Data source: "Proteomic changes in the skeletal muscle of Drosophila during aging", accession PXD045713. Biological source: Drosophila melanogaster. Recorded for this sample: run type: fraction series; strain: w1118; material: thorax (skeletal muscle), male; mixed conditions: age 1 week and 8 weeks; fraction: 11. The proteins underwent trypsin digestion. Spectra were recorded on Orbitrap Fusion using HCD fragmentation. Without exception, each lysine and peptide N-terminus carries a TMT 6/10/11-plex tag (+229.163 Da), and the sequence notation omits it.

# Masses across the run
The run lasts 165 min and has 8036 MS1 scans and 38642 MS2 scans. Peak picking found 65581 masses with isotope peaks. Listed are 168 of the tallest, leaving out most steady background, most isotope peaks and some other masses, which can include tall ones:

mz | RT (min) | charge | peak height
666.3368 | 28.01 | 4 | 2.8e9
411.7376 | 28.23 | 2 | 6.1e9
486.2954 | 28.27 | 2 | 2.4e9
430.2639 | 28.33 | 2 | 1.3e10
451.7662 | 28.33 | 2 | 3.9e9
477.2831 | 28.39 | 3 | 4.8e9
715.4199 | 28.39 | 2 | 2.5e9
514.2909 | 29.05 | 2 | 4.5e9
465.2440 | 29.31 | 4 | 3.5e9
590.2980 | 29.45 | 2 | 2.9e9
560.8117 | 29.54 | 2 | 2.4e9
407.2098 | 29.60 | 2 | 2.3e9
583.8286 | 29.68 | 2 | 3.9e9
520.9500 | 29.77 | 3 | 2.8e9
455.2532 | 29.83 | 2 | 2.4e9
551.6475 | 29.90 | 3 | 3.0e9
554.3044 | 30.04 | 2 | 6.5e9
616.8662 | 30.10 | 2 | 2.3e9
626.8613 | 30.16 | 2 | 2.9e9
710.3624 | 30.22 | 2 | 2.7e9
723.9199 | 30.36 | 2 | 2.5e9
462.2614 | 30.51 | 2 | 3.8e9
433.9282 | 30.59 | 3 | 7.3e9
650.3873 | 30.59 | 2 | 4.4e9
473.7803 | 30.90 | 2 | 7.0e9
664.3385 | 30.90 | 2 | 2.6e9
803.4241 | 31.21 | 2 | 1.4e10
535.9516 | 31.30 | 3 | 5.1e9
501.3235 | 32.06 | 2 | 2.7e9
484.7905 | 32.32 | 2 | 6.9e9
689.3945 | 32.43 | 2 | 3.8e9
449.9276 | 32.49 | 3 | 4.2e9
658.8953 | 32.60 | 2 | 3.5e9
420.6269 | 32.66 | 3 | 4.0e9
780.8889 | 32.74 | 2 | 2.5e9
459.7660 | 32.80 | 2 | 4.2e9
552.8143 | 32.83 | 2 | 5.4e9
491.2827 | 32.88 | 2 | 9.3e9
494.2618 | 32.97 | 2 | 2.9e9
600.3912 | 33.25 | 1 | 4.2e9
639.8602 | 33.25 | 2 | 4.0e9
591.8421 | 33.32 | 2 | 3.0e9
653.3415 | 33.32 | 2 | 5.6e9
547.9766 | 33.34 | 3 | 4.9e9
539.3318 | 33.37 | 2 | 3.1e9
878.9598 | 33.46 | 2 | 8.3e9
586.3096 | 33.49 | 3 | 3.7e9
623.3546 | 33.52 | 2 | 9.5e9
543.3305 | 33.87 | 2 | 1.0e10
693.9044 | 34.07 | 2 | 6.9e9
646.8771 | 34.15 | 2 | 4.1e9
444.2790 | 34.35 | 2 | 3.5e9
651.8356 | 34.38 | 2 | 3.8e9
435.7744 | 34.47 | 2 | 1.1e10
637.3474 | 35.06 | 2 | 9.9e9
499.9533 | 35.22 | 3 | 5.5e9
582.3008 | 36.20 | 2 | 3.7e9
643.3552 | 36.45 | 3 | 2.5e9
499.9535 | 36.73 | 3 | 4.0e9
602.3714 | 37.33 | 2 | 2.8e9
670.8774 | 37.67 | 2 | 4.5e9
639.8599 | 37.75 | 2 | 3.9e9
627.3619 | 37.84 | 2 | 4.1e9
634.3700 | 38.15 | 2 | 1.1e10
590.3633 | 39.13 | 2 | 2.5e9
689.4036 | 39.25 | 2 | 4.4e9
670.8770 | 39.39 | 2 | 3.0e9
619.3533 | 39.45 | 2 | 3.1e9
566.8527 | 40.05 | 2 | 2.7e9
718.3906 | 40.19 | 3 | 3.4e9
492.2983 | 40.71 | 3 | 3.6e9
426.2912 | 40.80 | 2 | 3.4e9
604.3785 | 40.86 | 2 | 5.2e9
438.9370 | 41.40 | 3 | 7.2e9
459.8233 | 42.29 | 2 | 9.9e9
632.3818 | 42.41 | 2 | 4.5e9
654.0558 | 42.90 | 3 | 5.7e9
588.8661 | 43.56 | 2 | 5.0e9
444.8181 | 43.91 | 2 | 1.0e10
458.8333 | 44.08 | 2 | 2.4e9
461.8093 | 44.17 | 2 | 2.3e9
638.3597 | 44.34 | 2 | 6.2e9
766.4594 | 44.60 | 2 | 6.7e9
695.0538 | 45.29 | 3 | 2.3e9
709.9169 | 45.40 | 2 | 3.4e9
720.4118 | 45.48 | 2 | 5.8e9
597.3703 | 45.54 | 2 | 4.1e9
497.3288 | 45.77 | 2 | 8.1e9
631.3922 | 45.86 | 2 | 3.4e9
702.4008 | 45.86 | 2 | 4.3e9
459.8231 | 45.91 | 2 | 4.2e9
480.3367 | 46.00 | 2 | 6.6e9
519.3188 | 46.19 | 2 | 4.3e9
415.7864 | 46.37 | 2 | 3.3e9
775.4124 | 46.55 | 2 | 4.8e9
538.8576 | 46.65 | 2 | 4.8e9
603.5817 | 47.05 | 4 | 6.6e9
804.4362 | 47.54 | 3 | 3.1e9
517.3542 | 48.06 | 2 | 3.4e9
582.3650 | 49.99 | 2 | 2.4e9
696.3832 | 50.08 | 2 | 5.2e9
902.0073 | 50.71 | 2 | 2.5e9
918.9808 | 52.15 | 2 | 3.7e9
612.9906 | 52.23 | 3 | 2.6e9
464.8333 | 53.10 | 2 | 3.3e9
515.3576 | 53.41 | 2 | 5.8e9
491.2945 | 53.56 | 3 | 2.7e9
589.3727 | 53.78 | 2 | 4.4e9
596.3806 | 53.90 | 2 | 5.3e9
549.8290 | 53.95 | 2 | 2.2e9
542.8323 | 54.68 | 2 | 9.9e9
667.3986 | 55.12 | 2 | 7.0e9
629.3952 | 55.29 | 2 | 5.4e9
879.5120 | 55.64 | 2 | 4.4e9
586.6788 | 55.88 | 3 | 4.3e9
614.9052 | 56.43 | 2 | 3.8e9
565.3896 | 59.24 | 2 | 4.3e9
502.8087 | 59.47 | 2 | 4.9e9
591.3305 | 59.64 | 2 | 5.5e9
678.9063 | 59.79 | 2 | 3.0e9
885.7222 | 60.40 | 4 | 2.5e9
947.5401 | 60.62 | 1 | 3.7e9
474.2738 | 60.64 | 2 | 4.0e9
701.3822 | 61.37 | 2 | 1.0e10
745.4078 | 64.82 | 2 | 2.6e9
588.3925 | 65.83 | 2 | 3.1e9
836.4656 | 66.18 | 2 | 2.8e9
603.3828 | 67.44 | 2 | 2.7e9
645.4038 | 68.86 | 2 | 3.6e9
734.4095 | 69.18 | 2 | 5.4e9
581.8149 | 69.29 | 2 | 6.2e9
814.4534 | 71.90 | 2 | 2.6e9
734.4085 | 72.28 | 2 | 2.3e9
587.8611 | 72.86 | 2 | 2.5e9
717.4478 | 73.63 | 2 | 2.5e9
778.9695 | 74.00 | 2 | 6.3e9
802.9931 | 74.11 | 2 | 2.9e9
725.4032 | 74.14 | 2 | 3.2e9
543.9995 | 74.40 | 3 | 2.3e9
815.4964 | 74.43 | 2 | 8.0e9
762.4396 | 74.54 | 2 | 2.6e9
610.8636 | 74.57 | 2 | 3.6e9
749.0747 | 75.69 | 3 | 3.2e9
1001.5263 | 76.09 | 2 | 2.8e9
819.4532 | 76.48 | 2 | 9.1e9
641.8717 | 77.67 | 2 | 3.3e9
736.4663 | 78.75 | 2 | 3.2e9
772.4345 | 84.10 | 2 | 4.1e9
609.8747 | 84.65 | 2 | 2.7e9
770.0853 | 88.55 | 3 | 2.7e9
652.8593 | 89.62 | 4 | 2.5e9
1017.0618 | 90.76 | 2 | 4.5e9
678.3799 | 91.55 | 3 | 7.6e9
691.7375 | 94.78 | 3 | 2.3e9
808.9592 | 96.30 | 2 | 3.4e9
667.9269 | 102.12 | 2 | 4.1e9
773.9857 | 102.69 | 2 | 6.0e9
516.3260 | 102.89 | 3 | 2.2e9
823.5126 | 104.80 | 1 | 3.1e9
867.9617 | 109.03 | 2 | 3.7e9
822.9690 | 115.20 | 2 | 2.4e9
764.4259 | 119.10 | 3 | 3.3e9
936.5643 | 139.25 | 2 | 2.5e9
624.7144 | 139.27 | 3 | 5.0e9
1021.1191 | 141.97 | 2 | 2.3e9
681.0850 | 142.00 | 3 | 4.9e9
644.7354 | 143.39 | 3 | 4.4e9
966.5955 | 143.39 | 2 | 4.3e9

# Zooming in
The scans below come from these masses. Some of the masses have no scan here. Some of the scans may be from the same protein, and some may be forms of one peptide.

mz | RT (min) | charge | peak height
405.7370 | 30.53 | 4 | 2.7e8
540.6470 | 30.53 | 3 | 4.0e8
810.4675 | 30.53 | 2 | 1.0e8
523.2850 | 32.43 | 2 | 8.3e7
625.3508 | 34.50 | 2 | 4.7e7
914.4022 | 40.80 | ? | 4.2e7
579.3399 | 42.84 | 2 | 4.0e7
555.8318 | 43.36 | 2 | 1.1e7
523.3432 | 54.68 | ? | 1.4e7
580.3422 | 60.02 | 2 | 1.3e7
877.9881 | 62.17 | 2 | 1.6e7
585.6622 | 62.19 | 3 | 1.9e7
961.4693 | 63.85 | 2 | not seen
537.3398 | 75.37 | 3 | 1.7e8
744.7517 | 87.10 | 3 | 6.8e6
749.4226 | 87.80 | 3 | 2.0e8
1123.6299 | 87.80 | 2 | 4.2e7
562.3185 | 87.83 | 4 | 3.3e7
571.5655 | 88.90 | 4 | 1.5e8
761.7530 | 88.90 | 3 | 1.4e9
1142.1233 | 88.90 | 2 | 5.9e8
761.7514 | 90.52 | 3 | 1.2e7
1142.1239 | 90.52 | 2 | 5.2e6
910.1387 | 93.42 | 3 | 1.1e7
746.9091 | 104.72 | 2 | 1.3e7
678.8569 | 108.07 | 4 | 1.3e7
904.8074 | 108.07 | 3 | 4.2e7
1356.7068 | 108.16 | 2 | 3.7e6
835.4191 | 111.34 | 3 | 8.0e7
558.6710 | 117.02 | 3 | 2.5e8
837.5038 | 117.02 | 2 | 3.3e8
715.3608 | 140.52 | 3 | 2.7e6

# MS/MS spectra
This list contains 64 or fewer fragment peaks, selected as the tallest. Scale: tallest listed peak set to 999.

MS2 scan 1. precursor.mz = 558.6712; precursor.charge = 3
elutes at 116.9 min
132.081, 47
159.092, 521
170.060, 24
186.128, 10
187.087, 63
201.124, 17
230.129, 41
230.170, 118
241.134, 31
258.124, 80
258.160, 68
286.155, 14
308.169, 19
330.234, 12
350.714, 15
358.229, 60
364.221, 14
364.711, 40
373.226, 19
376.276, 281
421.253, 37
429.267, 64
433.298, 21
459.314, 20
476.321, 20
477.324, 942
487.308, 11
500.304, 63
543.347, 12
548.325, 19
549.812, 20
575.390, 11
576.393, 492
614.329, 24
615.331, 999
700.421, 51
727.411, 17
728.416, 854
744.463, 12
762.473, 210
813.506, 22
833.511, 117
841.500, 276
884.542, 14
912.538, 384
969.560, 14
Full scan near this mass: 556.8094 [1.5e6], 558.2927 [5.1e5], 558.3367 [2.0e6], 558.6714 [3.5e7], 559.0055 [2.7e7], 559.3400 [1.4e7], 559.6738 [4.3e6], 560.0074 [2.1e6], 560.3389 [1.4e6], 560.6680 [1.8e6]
Hits:
#1 QAADIIAWVTK, 99%
Source protein: Protein disulfide-isomerase (Pdi, P54399)
Labelled peaks:
b4: 615.331
y2: 477.324
b5: 728.416
imm W: 159.092
y3: 576.393
b7: 912.538
y1: 376.276
b6: 841.500
y4: 762.473
tag ion: 230.170
y5: 833.511
internal AW: 258.124
internal WV-CO: 258.160
b2: 429.267
b3: 500.304
b1: 358.229
a5: 700.421
internal AW-CO: 230.129
a6: 813.506
y2-H2O: 459.314
y4-NH3^2: 373.226
internal VT: 201.124
a7: 884.542
internal WV: 286.155
a1: 330.234
y4-H2O: 744.463

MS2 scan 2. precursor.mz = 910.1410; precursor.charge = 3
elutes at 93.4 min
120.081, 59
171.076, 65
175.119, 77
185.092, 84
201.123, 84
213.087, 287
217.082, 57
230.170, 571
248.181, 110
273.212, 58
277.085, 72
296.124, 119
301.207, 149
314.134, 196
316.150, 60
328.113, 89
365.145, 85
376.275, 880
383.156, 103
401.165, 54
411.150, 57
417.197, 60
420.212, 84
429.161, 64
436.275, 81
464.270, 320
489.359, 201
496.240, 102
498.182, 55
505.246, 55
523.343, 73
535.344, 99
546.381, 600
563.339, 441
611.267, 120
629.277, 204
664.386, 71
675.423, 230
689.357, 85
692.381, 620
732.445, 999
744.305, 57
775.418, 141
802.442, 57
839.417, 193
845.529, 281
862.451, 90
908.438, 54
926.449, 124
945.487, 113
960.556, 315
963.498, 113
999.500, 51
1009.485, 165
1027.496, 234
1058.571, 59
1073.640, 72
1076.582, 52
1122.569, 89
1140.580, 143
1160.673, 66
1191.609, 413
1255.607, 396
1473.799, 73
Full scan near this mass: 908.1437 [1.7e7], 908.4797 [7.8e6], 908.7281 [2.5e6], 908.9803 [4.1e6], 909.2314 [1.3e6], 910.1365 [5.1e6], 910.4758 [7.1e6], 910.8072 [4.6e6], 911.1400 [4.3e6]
Hits:
#1 AYVEM[+15.9949]STIDPDTSLDIGEGIK, 99%
Source protein: Cytokine-like nuclear factor N-PAC (Ndf, Q8T079)
Labelled peaks:
y5: 732.445
y1: 376.275
b4: 692.381
y3: 546.381
tag ion: 230.170
b3: 563.339
b9-CH4SO: 1191.609
b9: 1255.607
b2: 464.270
y7: 960.556
internal DP: 213.087
y6: 845.529
b7: 1027.496
y4: 675.423
internal PDTSLD: 629.277
y2: 489.359
internal PDT: 314.134
b5: 839.417
b7-H2O: 1009.485
b1: 301.207
b8: 1140.580
b5-CH4SO: 775.418
b6: 926.449
internal PDT-H2O: 296.124
b7-CH4SO: 963.498
a3: 535.344
b6-CH4SO: 862.451
b8-H2O: 1122.569
internal DPD: 328.113
internal DP-CO: 185.092
internal SL: 201.123
a2: 436.275
y12: 1473.799
y8: 1073.640
internal EM[+15.9949]: 277.085
a4: 664.386
y9: 1160.673
internal DPDT: 429.161
internal SLD: 316.150
internal STID: 417.197
a1: 273.212
internal DT: 217.082
b6-H2O: 908.438
internal PDTS: 401.165
b8-CH4SO: 1076.582
a7: 999.500

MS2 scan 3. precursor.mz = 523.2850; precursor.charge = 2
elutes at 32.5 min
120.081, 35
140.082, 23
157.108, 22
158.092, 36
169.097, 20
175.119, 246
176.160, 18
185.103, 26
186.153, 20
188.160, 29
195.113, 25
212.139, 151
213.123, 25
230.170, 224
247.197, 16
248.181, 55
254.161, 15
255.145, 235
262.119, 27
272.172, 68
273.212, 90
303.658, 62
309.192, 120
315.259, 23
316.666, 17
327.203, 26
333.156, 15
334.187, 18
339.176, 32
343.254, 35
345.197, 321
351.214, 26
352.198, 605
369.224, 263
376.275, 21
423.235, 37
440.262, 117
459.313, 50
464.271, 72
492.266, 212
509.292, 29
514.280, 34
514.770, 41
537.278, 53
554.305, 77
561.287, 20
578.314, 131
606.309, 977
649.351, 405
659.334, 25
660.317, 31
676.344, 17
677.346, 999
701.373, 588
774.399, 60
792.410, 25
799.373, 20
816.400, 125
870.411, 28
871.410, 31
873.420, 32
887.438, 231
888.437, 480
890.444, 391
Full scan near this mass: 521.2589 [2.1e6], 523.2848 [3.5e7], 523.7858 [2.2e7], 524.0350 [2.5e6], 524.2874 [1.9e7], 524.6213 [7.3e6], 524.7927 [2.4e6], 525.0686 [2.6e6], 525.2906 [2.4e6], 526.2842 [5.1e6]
Hits:
#1 DFNAPPR, 99%
Source protein: Eukaryotic translation initiation factor 2 subunit 3 (eIF2gamma, Q24208)
Labelled peaks:
b4: 677.346
b3: 606.309
y3-NH3: 352.198
y6: 701.373
a4: 649.351
b1: 345.197
y3: 369.224
y1: 175.119
y2-NH3: 255.145
tag ion: 230.170
b2: 492.266
a3: 578.314
y4: 440.262
y5: 554.305
a2: 464.271
y2: 272.172
b5: 774.399
y5-NH3: 537.278
precursor-NH3^2: 514.770
y4-NH3: 423.235
y1-NH3: 158.092
imm F: 120.081
precursor-H2O^2: 514.280
b4-NH3: 660.317
internal FN: 262.119
y3-H2O: 351.214
b4-H2O: 659.334
internal PP: 195.113
y1-H2O: 157.108
internal AP: 169.097
y2-H2O: 254.161
internal FNA: 333.156

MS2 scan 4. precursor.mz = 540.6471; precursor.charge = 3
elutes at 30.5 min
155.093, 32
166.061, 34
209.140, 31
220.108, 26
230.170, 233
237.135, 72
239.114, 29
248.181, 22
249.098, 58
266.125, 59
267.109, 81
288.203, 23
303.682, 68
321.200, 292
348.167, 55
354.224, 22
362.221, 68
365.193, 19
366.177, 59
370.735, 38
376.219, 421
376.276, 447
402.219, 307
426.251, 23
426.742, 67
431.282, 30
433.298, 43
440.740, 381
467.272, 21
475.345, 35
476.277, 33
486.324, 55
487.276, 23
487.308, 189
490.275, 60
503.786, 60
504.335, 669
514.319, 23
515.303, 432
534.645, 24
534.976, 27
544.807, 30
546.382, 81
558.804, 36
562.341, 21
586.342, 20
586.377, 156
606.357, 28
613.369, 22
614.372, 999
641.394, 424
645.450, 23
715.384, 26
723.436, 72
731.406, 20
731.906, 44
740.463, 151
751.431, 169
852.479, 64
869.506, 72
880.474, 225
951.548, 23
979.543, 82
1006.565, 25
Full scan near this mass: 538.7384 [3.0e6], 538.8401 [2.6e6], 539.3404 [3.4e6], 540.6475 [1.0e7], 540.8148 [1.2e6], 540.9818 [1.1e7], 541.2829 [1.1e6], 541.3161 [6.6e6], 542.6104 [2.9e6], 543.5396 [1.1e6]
Hits:
#1 GDLVHEVHQK, 99%
Source protein: Alpha-mannosidase (LManII, Q8IPB7)
Labelled peaks:
b4: 614.372
y2: 504.335
y1: 376.276
b3: 515.303
y3: 641.394
b5^2: 376.219
b6^2: 440.740
b2: 402.219
y3^2: 321.200
tag ion: 230.170
b6: 880.474
a3: 487.308
b5: 751.431
a4: 586.377
y4: 740.463
b7: 979.543
internal HE: 267.109
y4-NH3: 723.436
y5: 869.506
internal VH: 237.135
y4-NH3^2: 362.221
y5-NH3^2: 426.742
y5-NH3: 852.479
b7^2: 490.275
y6^2: 503.786
internal VHE: 366.177
internal HQ: 266.125
internal HE-H2O: 249.098
internal VHE-H2O: 348.167
y2-H2O: 486.324
y4^2: 370.735
b8^2: 558.804
internal VH-CO: 209.140
y7-NH3^2: 544.807
internal HE-CO: 239.114
precursor-NH3^3: 534.976
y6: 1006.565
precursor-H2O^3: 534.645
y5-H2O^2: 426.251
a7: 951.548
internal VHQ: 365.193

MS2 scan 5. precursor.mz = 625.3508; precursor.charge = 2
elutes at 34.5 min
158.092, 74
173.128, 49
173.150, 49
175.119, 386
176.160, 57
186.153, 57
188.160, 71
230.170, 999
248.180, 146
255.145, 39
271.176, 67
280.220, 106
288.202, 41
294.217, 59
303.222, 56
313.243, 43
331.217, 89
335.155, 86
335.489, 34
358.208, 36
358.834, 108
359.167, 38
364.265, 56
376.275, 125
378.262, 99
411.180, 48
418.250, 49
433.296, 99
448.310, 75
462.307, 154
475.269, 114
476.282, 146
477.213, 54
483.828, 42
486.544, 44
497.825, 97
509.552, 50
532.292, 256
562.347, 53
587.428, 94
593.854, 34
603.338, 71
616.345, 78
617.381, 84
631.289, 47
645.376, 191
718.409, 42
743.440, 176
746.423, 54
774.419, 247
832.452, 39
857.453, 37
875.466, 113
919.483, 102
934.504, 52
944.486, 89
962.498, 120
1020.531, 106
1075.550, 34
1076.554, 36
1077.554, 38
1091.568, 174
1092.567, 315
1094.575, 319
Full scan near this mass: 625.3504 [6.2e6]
Hits:
#1 TSNLETSLR, 99%
Source protein: ARF GTPase-activating protein Git (Git, Q95RG8)
Labelled peaks:
tag ion: 230.170
y1: 175.119
b3: 532.292
b5: 774.419
b4: 645.376
y4: 476.282
b7: 962.498
b6: 875.466
y8: 919.483
b1: 331.217
b7-H2O: 944.486
a4: 617.381
precursor-H2O^2: 616.345
y1-NH3: 158.092
y2-NH3: 271.176
a1: 303.222
a5: 746.423
a7: 934.504
b2: 418.250
y6: 718.409
y2: 288.202
y7: 832.452
b6-H2O: 857.453
y3-NH3: 358.208

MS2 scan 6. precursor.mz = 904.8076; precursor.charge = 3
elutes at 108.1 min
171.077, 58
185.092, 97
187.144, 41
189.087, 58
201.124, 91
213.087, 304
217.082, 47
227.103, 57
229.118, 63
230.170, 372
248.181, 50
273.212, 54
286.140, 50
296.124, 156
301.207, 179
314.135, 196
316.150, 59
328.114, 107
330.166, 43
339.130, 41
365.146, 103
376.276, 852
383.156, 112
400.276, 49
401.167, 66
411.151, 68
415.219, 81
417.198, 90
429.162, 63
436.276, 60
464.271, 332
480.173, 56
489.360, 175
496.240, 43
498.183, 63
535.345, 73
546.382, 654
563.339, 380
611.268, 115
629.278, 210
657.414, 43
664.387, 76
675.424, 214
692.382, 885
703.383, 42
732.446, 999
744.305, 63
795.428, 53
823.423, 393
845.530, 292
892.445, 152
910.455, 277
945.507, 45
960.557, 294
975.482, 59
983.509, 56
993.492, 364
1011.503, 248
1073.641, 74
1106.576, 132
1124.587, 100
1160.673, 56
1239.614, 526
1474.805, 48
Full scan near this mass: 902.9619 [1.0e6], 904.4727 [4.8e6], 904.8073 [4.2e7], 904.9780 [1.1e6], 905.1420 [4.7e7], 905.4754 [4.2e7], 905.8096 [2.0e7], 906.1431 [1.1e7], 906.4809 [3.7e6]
Relative to scan 2, this peptide measures about 16.00 Da lighter. Recurring here: that scan's y2, y3, y4, y5, y6, y7, y8 and y9. Moved by the same mass: that scan's b5 to 823.423, b6 to 910.455, b7 to 1011.503, b8 to 1124.587, b9 to 1239.614.
Hits:
#1 AYVEMSTIDPDTSLDIGEGIK, 99%
Source protein: Cytokine-like nuclear factor N-PAC (Ndf, Q8T079)
Labelled peaks:
y5: 732.446
b4: 692.382
y1: 376.276
y3: 546.382
b9: 1239.614
b5: 823.423
b3: 563.339
tag ion: 230.170
b7-H2O: 993.492
b2: 464.271
internal DP: 213.087
y7: 960.557
y6: 845.530
b6: 910.455
b7: 1011.503
y4: 675.424
internal PDTSLD: 629.278
internal PDT: 314.135
b1: 301.207
y2: 489.360
internal PDT-H2O: 296.124
b6-H2O: 892.445
b8-H2O: 1106.576
internal DPD: 328.114
b8: 1124.587
internal DP-CO: 185.092
internal SL: 201.124
internal STID: 417.198
a4: 664.387
y8: 1073.641
a3: 535.345
internal PDTS: 401.167
internal VE: 229.118
internal DPDT: 429.162
a2: 436.276
internal SLD: 316.150
internal ST-H2O: 171.077
internal ST: 189.087
y9: 1160.673
a7: 983.509
a1: 273.212
a5: 795.428
internal DIG: 286.140
internal DT: 217.082
y16^2: 945.507
y4-H2O: 657.414
internal TID: 330.166

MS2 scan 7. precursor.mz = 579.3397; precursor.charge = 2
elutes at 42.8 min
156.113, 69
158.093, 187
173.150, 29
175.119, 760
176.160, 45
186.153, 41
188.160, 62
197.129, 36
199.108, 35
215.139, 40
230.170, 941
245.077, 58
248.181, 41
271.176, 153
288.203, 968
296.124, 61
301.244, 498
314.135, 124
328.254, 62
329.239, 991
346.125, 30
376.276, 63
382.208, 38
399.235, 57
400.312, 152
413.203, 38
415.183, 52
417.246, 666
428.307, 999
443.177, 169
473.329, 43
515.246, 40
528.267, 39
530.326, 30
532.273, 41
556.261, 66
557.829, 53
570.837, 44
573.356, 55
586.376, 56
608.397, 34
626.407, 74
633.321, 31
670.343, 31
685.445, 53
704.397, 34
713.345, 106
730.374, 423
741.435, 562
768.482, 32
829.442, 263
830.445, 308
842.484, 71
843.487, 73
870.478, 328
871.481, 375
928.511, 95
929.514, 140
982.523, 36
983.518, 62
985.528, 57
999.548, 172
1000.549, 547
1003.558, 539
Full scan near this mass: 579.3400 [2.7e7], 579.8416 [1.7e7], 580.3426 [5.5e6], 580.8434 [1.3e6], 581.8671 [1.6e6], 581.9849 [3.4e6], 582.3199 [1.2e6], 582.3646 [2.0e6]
Hits:
#1 VVPTDELR, 99%
Source protein: RE18169p (Dmel\CG12576, Q9VR57)
Labelled peaks:
b2: 428.307
b1: 329.239
y2: 288.203
tag ion: 230.170
y1: 175.119
y3: 417.246
b5: 741.435
a1: 301.244
y6: 730.374
b6: 870.478
y7: 829.442
y1-NH3: 158.093
internal PTDE: 443.177
y2-NH3: 271.176
a2: 400.312
internal PTD: 314.135
y6-NH3: 713.345
b4: 626.407
a6 M+1: 843.487
a6: 842.484
internal PTDEL: 556.261
internal PTD-H2O: 296.124
internal DE: 245.077
y3-H2O: 399.235
y4: 532.273
y4-NH3: 515.246
internal VPTD: 413.203
internal VP: 197.129
internal PT: 199.108
b4-H2O: 608.397
y5: 633.321
internal TDE: 346.125

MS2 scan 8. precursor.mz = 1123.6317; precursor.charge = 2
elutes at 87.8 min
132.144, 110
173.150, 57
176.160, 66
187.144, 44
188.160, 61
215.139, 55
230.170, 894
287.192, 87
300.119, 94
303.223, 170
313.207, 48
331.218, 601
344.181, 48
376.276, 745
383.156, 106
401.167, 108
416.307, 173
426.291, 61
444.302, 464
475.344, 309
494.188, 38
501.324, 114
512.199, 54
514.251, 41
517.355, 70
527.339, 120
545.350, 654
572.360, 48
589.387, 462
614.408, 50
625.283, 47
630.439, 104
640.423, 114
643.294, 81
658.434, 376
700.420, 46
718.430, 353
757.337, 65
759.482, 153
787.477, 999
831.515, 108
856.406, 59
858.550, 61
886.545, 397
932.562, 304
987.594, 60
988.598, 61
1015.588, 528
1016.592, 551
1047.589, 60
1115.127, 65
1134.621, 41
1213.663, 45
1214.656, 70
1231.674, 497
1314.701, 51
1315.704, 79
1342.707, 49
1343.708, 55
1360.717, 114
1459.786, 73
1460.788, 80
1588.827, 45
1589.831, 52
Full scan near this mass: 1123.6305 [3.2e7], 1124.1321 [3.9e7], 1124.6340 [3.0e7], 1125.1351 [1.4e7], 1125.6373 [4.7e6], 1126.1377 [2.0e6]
Hits:
#1 TITLEVEPSDTIENVK, 99%
Source protein: Ubiquitin-ribosomal protein eL40 fusion protein (RpL40, P18101) (or a close relative)
Labelled peaks:
b5: 787.477
tag ion: 230.170
y1: 376.276
b3: 545.350
b1: 331.218
b7 M+1: 1016.592
b7: 1015.588
y9: 1231.674
b2: 444.302
y3: 589.387
b6: 886.545
b4: 658.434
y4: 718.430
y2: 475.344
y6: 932.562
a2: 416.307
a1: 303.223
a5: 759.482
b3-H2O: 527.339
b4-H2O: 640.423
y10: 1360.717
internal PSDT: 401.167
y5: 831.515
a4: 630.439
internal PSD: 300.119
internal PSDTIE: 643.294
y11 M+1: 1460.788
b10 M+1: 1315.704
y11: 1459.786
y9-NH3: 1214.656
a3: 517.355
precursor-NH3^2: 1115.127
a6: 858.550
b2-H2O: 426.291
a7 M+1: 988.598
a7: 987.594
y7: 1047.589
internal IT: 215.139
y10-H2O M+1: 1343.708
y12 M+1: 1589.831
b10: 1314.701
y10-H2O: 1342.707
y3-NH3: 572.360
internal TLE: 344.181
y4-H2O: 700.420
y9-H2O: 1213.663
y12: 1588.827
internal IT-CO: 187.144
internal PSDTI: 514.251
y8: 1134.621

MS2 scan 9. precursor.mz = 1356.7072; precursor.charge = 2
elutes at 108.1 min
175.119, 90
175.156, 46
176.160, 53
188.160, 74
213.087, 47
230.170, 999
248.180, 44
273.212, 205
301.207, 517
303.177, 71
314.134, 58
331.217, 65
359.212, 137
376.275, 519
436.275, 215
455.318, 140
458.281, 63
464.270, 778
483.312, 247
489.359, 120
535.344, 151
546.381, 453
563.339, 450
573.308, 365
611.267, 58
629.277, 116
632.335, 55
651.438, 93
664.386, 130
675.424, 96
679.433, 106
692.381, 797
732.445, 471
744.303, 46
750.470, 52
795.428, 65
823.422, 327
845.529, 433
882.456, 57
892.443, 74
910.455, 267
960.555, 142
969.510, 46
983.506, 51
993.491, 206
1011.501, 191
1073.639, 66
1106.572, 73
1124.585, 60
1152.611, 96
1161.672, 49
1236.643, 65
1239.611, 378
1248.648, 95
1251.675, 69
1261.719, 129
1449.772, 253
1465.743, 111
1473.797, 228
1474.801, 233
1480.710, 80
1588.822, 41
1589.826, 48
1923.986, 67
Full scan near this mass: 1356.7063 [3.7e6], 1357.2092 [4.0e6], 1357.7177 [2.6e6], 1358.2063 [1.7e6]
Same neutral mass as scan 6, at another charge and at about the same time. Shared peaks include that scan's y1, y2, y3, y4, y5, y6, y7 and y8.
Hits:
#1 AYVEMSTIDPDTSLDIGEGIK, 99%
Source protein: Cytokine-like nuclear factor N-PAC (Ndf, Q8T079)
Labelled peaks:
tag ion: 230.170
b4: 692.381
b2: 464.270
y1: 376.275
b1: 301.207
y5: 732.445
y3: 546.381
b3: 563.339
y6: 845.529
b9: 1239.611
b5: 823.422
b6: 910.455
y12 M+1: 1474.801
y12: 1473.797
a2: 436.275
b7-H2O: 993.491
a1: 273.212
b7: 1011.501
a3: 535.344
y7: 960.555
a4: 664.386
y10: 1261.719
y2: 489.359
internal PDTSLD: 629.277
y4: 675.424
b6-H2O: 892.443
b8-H2O: 1106.572
y8: 1073.639
a5: 795.428
b8: 1124.585
internal PDT: 314.134
a6: 882.456
a7: 983.506
y13 M+1: 1589.826
internal DP: 213.087
y13: 1588.822

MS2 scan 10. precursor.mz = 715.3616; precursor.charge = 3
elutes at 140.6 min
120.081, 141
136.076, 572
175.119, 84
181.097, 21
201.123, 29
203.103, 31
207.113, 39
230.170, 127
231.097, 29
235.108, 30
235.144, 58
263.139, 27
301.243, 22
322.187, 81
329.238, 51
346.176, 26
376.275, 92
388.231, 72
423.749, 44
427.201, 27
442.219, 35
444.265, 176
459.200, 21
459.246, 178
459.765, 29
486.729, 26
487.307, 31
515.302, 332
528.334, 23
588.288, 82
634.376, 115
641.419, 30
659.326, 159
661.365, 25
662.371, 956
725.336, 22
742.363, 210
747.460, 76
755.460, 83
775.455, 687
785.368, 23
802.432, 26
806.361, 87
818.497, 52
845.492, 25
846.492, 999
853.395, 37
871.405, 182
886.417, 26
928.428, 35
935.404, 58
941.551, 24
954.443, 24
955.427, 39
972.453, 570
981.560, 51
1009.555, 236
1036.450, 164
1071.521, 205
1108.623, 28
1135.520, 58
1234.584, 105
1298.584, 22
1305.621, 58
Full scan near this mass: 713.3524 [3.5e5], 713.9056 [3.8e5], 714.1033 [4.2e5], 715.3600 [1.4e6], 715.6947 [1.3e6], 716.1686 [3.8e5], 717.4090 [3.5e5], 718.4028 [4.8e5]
Hits:
#1 VDAFLAYVTEM[+15.9949]AEHFR, 99%
Source protein: Alpha-mannosidase (LManII, Q8IPB7)
Labelled peaks:
b6: 846.492
b4: 662.371
b5: 775.455
imm Y: 136.076
y8-CH4SO: 972.453
b3: 515.302
b7: 1009.555
y6-CH4SO: 742.363
y9-CH4SO: 1071.521
y7-CH4SO: 871.405
y3: 459.246
b2: 444.265
y8: 1036.450
y5: 659.326
imm F: 120.081
tag ion: 230.170
a4: 634.376
y10-CH4SO: 1234.584
y6: 806.361
y1: 175.119
y4: 588.288
y2: 322.187
a5: 747.460
y7: 935.404
y11-CH4SO: 1305.621
y9: 1135.520
internal YV-CO: 235.144
a6: 818.497
b1: 329.238
a7: 981.560
internal AY-CO: 207.113
y3-NH3: 442.219
internal TE-CO: 203.103
a3: 487.307
internal AY: 235.108
internal VT: 201.123
internal TE: 231.097
b8: 1108.623
internal YV: 263.139
y10: 1298.584
a1: 301.243
y7-H2O^2: 459.200

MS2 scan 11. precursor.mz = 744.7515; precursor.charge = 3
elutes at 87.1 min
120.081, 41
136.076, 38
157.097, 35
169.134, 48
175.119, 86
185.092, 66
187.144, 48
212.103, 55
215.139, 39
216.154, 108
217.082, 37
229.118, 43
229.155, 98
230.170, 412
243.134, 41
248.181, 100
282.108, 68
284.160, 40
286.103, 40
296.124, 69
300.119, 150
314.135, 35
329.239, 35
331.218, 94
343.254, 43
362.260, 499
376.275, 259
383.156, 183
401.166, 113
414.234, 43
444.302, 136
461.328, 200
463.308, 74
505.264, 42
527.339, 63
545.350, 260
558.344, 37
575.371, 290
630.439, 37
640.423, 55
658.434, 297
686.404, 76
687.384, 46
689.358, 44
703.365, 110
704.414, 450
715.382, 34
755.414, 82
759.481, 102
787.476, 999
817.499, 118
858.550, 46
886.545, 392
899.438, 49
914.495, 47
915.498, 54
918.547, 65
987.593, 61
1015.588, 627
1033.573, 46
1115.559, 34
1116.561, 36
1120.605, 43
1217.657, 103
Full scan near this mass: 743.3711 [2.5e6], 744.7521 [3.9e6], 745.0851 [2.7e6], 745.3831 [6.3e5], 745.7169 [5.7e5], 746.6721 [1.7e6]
Hits:
#1 TITLEVEPSDSIENVK, 50%
#2 TITLEVEPSDSLENVK, 50%
Leucine and isoleucine cannot be told apart here.
Source protein: a variant or close relative of Ubiquitin-ribosomal protein eL40 fusion protein (RpL40, P18101)
Labelled peaks under the best match:
b5: 787.476
b7: 1015.588
tag ion: 230.170
b6: 886.545
b4: 658.434
b3: 545.350
y1: 376.275
internal PSD: 300.119
b2: 444.302
y9: 1217.657
a5: 759.481
b1: 331.218
internal EPS-H2O: 296.124
internal PSD-H2O: 282.108
internal PS: 185.092
y6: 918.547
b3-H2O: 527.339
a7: 987.593
b4-H2O: 640.423
internal IT-CO: 187.144
a6: 858.550
y7: 1033.573
internal EV: 229.118
y8: 1120.605
internal LE: 243.134
internal IT: 215.139
a4: 630.439
internal EPS: 314.135
internal PS-CO: 157.097

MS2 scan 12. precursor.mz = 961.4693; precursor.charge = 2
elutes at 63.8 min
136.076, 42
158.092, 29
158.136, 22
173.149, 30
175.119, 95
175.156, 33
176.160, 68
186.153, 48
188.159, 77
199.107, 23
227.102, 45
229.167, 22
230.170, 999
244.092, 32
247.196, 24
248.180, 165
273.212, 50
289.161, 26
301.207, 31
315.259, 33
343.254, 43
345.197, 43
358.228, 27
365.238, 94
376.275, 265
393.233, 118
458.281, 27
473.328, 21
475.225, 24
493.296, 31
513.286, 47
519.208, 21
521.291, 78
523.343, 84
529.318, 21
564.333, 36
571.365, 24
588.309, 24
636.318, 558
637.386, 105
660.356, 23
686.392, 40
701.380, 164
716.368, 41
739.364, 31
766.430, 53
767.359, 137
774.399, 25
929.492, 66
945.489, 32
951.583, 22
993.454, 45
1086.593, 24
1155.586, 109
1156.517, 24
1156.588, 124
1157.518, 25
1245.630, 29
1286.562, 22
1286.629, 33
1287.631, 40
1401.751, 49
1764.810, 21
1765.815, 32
Hits:
#1 YQDMPEYENFK, 90%
Source protein: Protein transport protein SEC23 (Sec23, A0A0B4K5Z8)
Labelled peaks:
tag ion: 230.170
b3: 636.318
y1: 376.275
b4: 767.359
y7 M+1: 1156.588
b1: 393.233
y7: 1155.586
y3: 637.386
a1: 365.238
y2: 523.343
b2: 521.291
y5: 929.492
y4: 766.430
b6: 993.454
imm Y: 136.076
y8 M+1: 1287.631
y8: 1286.629
a2: 493.296
a4: 739.364
b7 M+1: 1157.518
b7: 1156.517
internal PEYE: 519.208

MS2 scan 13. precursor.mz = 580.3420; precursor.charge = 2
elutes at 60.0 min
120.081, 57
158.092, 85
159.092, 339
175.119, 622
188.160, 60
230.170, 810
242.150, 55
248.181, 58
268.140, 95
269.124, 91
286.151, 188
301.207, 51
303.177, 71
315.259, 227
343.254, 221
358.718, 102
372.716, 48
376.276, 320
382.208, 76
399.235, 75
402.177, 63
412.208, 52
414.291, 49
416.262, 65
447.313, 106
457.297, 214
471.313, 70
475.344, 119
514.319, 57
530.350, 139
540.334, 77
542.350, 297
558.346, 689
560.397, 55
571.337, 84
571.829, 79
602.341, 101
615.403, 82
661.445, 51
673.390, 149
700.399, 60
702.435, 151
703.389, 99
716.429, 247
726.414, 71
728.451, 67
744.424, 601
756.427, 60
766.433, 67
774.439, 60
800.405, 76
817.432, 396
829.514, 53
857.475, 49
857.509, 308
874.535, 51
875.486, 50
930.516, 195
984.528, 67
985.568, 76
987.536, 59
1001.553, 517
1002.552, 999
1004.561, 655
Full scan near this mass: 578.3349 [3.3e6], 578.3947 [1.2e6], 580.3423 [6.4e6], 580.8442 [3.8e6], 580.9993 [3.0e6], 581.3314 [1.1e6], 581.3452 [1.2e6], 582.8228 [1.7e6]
Hits:
#1 INTWLQR, 95%
Source protein: RE18169p (Dmel\CG12576, Q9VR57)
Labelled peaks:
tag ion: 230.170
b3: 558.346
y1: 175.119
b4: 744.424
y6: 817.432
imm W: 159.092
b5: 857.509
a4: 716.429
a1: 315.259
b1: 343.254
b2: 457.297
y2-NH3: 286.151
a3: 530.350
y4: 602.341
y5: 703.389
y1-NH3: 158.092
precursor-H2O^2: 571.337
precursor-NH3^2: 571.829
b3-H2O: 540.334
b6: 985.568
y6-NH3: 800.405
y3-NH3: 399.235
b4-H2O: 726.414
y2: 303.177
y3: 416.262
internal NTW: 402.177
internal LQ: 242.150
a5: 829.514

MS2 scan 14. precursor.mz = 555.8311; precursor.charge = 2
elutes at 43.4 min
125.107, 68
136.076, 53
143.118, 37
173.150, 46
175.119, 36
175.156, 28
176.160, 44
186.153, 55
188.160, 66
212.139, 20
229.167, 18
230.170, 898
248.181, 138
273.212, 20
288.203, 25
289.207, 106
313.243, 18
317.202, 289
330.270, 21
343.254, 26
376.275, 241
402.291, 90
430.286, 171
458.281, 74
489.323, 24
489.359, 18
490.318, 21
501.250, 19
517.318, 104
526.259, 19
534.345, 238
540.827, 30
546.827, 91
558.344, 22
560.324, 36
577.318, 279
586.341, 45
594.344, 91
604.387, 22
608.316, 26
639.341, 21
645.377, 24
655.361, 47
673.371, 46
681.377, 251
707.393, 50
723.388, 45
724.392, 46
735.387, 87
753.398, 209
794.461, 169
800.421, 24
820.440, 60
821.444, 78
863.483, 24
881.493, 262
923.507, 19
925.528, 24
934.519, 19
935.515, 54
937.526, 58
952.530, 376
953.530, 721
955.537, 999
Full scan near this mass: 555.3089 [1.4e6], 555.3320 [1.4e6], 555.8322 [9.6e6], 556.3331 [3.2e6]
Hits: no confident match

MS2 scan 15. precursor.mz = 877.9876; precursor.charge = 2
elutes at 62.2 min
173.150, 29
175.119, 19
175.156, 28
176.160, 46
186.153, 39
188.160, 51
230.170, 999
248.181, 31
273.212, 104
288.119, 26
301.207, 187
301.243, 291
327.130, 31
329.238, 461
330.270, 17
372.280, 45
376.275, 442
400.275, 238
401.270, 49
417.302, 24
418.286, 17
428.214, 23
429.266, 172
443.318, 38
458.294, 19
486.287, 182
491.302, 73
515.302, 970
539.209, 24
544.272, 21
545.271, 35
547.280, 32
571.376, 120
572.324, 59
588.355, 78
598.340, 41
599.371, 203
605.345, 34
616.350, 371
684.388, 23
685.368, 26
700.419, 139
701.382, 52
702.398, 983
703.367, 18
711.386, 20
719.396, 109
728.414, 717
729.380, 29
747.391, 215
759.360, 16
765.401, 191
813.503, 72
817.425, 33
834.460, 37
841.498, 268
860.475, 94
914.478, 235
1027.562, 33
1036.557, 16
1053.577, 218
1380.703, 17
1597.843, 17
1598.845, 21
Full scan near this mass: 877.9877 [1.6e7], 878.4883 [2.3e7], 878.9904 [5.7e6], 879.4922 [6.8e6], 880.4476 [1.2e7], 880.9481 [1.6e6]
Hits:
#1 AQGLEIPDPNDK, 99%
Source protein: Eukaryotic translation initiation factor 5B (eIF5B, Q9NJH7)
Labelled peaks:
tag ion: 230.170
y4: 702.398
b5: 728.414
y1: 376.275
b6: 841.498
y6: 914.478
b8: 1053.577
b4: 599.371
b1: 301.207
b3: 486.287
b2: 429.266
a5: 700.419
a4: 571.376
a1: 273.212
y2: 491.302
a6: 813.503
a2: 401.270
y3: 605.345
y5: 817.425
y7: 1027.562
internal DPN: 327.130
y4-NH3: 685.368
internal PDPND: 539.209
internal QGLE: 428.214
y4-H2O: 684.388
b5-NH3: 711.386
a3: 458.294
b8-NH3: 1036.557

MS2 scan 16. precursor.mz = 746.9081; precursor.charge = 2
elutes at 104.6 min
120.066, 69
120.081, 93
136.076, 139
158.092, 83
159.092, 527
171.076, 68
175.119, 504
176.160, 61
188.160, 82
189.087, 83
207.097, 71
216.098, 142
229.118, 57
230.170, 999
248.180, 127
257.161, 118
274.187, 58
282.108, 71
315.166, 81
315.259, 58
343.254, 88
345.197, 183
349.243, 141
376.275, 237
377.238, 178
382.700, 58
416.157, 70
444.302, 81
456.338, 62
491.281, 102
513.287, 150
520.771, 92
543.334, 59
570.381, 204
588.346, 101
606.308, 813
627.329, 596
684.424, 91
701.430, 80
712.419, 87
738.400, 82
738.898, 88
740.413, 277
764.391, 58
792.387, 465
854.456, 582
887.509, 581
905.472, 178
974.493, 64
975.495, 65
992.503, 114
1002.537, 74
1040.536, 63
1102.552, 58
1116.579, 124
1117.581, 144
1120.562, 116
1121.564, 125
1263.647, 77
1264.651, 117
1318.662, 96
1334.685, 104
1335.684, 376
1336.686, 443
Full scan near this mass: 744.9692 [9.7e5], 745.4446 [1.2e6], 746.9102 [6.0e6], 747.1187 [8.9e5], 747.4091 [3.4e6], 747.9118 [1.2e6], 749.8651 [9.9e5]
Hits:
#1 FNDWISQVVR, 99%
Source protein: Alpha-mannosidase (LManII, Q8IPB7)
Labelled peaks:
tag ion: 230.170
b3: 606.308
y7: 887.509
imm W: 159.092
y1: 175.119
b4: 792.387
b1: 377.238
b5: 905.472
y9 M+1: 1117.581
internal SQ: 216.098
a1: 349.243
b7 M+1: 1121.564
y9: 1116.579
y2-NH3: 257.161
b7: 1120.562
b6: 992.503
b2: 491.281
y5: 588.346
imm F: 120.081
precursor-NH3^2 M+1: 738.898
y1-NH3: 158.092
precursor-NH3^2: 738.400
internal SQV: 315.166
y6: 701.430
y8: 1002.537
internal NDW: 416.157
b6-H2O M+1: 975.495
b6-H2O: 974.493
a4: 764.391
b7-H2O: 1102.552
y2: 274.187

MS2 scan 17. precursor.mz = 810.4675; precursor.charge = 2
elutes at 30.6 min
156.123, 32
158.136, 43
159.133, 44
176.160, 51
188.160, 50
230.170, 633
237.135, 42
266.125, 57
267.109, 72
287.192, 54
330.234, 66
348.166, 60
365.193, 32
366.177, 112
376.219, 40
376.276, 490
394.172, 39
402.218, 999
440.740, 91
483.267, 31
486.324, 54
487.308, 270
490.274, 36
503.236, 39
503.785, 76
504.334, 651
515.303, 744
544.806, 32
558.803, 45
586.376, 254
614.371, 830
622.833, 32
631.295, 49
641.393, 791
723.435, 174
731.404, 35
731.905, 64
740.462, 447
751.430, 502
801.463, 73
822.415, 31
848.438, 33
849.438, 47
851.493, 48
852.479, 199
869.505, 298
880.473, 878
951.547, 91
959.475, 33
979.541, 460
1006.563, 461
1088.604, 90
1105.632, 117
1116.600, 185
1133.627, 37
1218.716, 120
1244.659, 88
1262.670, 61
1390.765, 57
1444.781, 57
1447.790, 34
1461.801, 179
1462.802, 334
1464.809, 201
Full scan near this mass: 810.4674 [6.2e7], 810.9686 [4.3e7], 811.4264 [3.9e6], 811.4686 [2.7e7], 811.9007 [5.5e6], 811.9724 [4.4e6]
The same neutral mass as scan 4, at another charge and at about the same time. Recurring here: that scan's b8^2, y1, y2, y3, y4, y5, y6 and y6^2.
Hits:
#1 GDLVHEVHQK, 99%
Source protein: Alpha-mannosidase (LManII, Q8IPB7)
Labelled peaks:
b2: 402.218
b6: 880.473
b4: 614.371
y3: 641.393
b3: 515.303
y2: 504.334
tag ion: 230.170
b5: 751.430
y1: 376.276
y6: 1006.563
b7: 979.541
y4: 740.462
y5: 869.505
a3: 487.308
a4: 586.376
y5-NH3: 852.479
b8: 1116.600
y4-NH3: 723.435
y8: 1218.716
y7: 1105.632
internal VHE: 366.177
b6^2: 440.740
a7: 951.547
y7-NH3: 1088.604
b9: 1244.659
y6^2: 503.785
precursor-H2O^2: 801.463
internal HE: 267.109
internal VHE-H2O: 348.166
internal HQ: 266.125
b1: 287.192
y2-H2O: 486.324
y5-H2O: 851.493
b8^2: 558.803
internal VH: 237.135
b5^2: 376.219
internal HEVH: 503.236
b7^2: 490.274
internal VHQ: 365.193
b9^2: 622.833
y7-NH3^2: 544.806

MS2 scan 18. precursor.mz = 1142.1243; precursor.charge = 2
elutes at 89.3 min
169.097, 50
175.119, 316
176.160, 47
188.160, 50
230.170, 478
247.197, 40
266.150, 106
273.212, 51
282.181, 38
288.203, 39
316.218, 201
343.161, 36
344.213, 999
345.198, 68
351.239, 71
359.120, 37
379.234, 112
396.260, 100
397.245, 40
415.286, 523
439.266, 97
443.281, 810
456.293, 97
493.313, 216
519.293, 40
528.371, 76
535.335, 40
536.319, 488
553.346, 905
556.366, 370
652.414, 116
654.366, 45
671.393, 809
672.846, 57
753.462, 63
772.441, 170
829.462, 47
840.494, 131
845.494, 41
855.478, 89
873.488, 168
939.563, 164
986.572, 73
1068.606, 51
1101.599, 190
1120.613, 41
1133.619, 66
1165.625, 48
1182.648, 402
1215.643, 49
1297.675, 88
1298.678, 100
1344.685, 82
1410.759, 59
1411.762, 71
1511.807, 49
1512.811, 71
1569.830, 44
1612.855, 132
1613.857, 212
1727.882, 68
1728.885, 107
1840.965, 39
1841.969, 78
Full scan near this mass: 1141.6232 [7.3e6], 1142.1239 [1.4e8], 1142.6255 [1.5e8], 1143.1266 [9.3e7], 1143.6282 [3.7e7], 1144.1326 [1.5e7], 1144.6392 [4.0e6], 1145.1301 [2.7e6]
Hits:
#1 NVIDTTLDNEVSTVPPAIR, 99%
Source protein: Succinate dehydrogenase [ubiquinone] flavoprotein subunit, mitochondrial (SdhA, Q94523)
Labelled peaks:
b1: 344.213
y5: 553.346
b2: 443.281
b4: 671.393
a2: 415.286
y5-NH3: 536.319
tag ion: 230.170
y11: 1182.648
b3: 556.366
y1: 175.119
y15 M+1: 1613.857
a1: 316.218
b8: 1101.599
b5: 772.441
b6: 873.488
y9: 939.563
y15: 1612.855
y8: 840.494
y6: 652.414
internal PPAI: 379.234
y16 M+1: 1728.885
internal PPA: 266.150
y12 M+1: 1298.678
y4: 456.293
y4-NH3: 439.266
b6-H2O: 855.478
y12: 1297.675
b10: 1344.685
y17 M+1: 1841.969
a3: 528.371
b7: 986.572
y13 M+1: 1411.762
y14 M+1: 1512.811
y16: 1727.882
precursor-NH3^2: 1133.619
y7: 753.462
y13: 1410.759
y10: 1068.606
internal PA: 169.097
y14: 1511.807
b9: 1215.643
y11-NH3: 1165.625
b4-NH3: 654.366
a6: 845.494
y2: 288.203
y17: 1840.965
internal PAI: 282.181
internal DNE: 359.120
internal LDN: 343.161

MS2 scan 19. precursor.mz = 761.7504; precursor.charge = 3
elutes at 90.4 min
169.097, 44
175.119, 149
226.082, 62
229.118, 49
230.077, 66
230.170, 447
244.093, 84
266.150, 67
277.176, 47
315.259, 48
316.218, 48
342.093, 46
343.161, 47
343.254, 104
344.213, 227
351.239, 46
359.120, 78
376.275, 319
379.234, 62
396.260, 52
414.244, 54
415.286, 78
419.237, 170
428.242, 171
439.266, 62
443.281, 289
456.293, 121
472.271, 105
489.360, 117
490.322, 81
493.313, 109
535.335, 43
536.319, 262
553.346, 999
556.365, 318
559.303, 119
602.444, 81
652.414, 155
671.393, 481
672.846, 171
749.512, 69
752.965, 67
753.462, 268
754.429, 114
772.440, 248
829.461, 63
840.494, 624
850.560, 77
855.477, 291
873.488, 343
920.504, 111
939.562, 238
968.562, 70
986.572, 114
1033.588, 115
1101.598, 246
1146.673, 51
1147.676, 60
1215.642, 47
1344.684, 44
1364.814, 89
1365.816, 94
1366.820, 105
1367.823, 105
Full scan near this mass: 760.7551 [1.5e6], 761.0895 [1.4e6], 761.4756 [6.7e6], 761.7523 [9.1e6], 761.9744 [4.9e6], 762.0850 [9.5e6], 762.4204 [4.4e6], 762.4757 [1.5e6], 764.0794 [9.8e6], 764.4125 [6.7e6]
The same neutral mass as scan 18, in a different charge state. Recurring here: scan 18's b10, y1, y4, y5, y6, y7, y8 and y9.
Hits:
#1 NVIDTTLDNEVSTVPPAIR, 99%
Source protein: Succinate dehydrogenase [ubiquinone] flavoprotein subunit, mitochondrial (SdhA, Q94523)
Labelled peaks:
y5: 553.346
y8: 840.494
b4: 671.393
tag ion: 230.170
b6: 873.488
b3: 556.365
b6-H2O: 855.477
b2: 443.281
y7: 753.462
y5-NH3: 536.319
b5: 772.440
b8: 1101.598
y9: 939.562
b1: 344.213
y6: 652.414
y1: 175.119
y4: 456.293
b7: 986.572
b5-H2O: 754.429
internal NE: 244.093
a2: 415.286
internal DNE: 359.120
b7-H2O: 968.562
internal PPA: 266.150
internal DN: 230.077
internal NE-H2O: 226.082
internal PPAI: 379.234
y4-NH3: 439.266
internal ID: 229.118
a1: 316.218
internal LDN: 343.161
y5^2: 277.176
b9: 1215.642
b10: 1344.684
internal PA: 169.097
Probable co-eluting peptide: NQSLTFLIK, charge 2, m/z 761.47; its peaks: y1 376.275, b2 472.271, y2 489.360, b3 559.303, y3 602.444, y4 749.512, y5 850.560, b6 920.504, b7 1033.588, b8 1146.673

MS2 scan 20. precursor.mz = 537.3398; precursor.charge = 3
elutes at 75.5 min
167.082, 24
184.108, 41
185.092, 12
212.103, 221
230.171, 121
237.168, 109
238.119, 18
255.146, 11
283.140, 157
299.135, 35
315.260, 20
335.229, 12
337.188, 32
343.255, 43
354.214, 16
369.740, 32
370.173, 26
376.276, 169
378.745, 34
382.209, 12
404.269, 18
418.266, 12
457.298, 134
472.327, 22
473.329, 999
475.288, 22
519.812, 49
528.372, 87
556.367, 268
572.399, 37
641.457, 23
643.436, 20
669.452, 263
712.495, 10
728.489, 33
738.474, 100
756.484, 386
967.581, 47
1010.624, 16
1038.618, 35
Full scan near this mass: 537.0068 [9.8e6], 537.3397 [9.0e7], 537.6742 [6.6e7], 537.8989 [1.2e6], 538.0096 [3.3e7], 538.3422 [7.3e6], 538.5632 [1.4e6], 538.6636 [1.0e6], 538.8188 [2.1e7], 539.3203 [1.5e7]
Hits:
#1 RHYRVPVPK, 60%
Source protein: Uncharacterized protein, isoform E (Sordl, B7Z0M7), if the peptide is right
Labelled peaks:
y2: 473.329
y4: 669.452
y1: 376.276
tag ion: 230.171
y2^2: 237.168
b6^2: 519.812
y3: 572.399
b6: 1038.618
a6: 1010.624
y4^2: 335.229

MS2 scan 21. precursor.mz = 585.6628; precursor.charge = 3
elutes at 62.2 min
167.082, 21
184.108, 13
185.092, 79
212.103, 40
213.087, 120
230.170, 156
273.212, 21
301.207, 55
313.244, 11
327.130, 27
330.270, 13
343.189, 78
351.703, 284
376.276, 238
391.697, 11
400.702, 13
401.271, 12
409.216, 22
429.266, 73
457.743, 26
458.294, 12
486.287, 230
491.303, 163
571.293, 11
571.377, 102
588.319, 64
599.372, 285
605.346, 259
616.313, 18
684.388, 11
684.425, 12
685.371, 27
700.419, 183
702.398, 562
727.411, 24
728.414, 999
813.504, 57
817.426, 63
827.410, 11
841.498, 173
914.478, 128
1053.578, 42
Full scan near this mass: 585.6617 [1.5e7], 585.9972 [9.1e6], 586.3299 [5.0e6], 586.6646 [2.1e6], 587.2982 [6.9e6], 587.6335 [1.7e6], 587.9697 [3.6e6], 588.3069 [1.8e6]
Same neutral mass as scan 15, in a different charge state and at about the same time. Recurring here: that scan's b6, b8, y1, y2, y3, y4, y5 and y6.
Hits:
#1 AQGLEIPDPNDK, 99%
Source protein: Eukaryotic translation initiation factor 5B (eIF5B, Q9NJH7)
Labelled peaks:
b5: 728.414
y4: 702.398
b4: 599.372
y4^2: 351.703
y3: 605.346
y1: 376.276
b3: 486.287
a5: 700.419
b6: 841.498
y2: 491.303
tag ion: 230.170
y6: 914.478
internal PD: 213.087
a4: 571.377
internal PD-CO: 185.092
y4-NH3^2: 343.189
b2: 429.266
y3-NH3: 588.319
y5: 817.426
a6: 813.504
b1: 301.207
b8: 1053.578
internal PN: 212.103
internal DPN: 327.130
y4-NH3: 685.371
y6^2: 457.743
y5^2: 409.216
a1: 273.212
internal PN-CO: 184.108
y5-NH3^2: 400.702
a2: 401.271
a3: 458.294
y4-H2O: 684.388

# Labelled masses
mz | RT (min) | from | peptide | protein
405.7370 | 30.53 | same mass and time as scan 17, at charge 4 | GDLVHEVHQK | LManII
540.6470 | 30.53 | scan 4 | GDLVHEVHQK | LManII
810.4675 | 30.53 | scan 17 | GDLVHEVHQK | LManII
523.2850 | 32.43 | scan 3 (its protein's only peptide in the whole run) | DFNAPPR | eIF2gamma (rests on one peptide)
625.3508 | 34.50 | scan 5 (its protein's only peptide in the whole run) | TSNLETSLR | Git (rests on one peptide)
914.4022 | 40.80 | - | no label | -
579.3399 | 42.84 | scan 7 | VVPTDELR | RE18169p (Q9VR57)
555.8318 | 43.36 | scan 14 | no label | -
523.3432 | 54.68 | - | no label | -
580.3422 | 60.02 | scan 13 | INTWLQR | RE18169p (Q9VR57)
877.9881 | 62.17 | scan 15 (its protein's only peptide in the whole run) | AQGLEIPDPNDK | eIF5B (rests on one peptide)
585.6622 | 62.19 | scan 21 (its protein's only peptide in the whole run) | AQGLEIPDPNDK | eIF5B (rests on one peptide)
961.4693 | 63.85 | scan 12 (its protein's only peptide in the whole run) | YQDMPEYENFK | Sec23 (rests on one peptide)
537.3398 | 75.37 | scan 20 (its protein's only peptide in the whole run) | RHYRVPVPK (uncertain) | Sordl, if the peptide is right (rests on one peptide)
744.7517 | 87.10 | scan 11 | TITLEVEPSDSIENVK (I or L uncertain) | a variant or close relative of RpL40
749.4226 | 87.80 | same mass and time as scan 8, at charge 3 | TITLEVEPSDTIENVK | RpL40 (or a close relative)
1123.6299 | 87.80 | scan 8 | TITLEVEPSDTIENVK | RpL40 (or a close relative)
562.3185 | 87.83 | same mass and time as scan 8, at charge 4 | TITLEVEPSDTIENVK | RpL40 (or a close relative)
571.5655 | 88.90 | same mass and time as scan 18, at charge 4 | NVIDTTLDNEVSTVPPAIR | SdhA
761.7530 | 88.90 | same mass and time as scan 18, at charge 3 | NVIDTTLDNEVSTVPPAIR | SdhA
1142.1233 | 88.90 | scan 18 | NVIDTTLDNEVSTVPPAIR | SdhA
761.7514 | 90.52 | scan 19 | NVIDTTLDNEVSTVPPAIR | SdhA
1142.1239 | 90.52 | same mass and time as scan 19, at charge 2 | NVIDTTLDNEVSTVPPAIR | SdhA
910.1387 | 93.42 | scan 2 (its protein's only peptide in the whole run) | AYVEM[+15.9949]STIDPDTSLDIGEGIK | Ndf (rests on one peptide)
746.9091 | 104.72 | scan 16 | FNDWISQVVR | LManII
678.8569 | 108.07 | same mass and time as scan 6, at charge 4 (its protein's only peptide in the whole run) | AYVEMSTIDPDTSLDIGEGIK | Ndf (rests on one peptide)
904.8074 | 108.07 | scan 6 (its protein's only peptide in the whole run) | AYVEMSTIDPDTSLDIGEGIK | Ndf (rests on one peptide)
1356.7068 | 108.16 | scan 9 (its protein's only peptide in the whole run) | AYVEMSTIDPDTSLDIGEGIK | Ndf (rests on one peptide)
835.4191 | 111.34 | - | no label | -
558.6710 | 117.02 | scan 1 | QAADIIAWVTK | Pdi
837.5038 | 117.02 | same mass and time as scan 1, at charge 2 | QAADIIAWVTK | Pdi
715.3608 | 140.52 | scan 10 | VDAFLAYVTEM[+15.9949]AEHFR | LManII

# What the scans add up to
- Scans 4, 10, 16 and 17: 3 peptides of Alpha-mannosidase (LManII, Q8IPB7). These scans cover residues 276-291 and 679-698 of its 1080 residues.
- Scans 7 and 13: 2 peptides of RE18169p (Dmel\CG12576, Q9VR57). These scans cover residues 53-60 and 63-69 of its 369 residues.
- Scans 8 and 11: 2 peptides of Ubiquitin-ribosomal protein eL40 fusion protein (RpL40, P18101) or of its close relatives.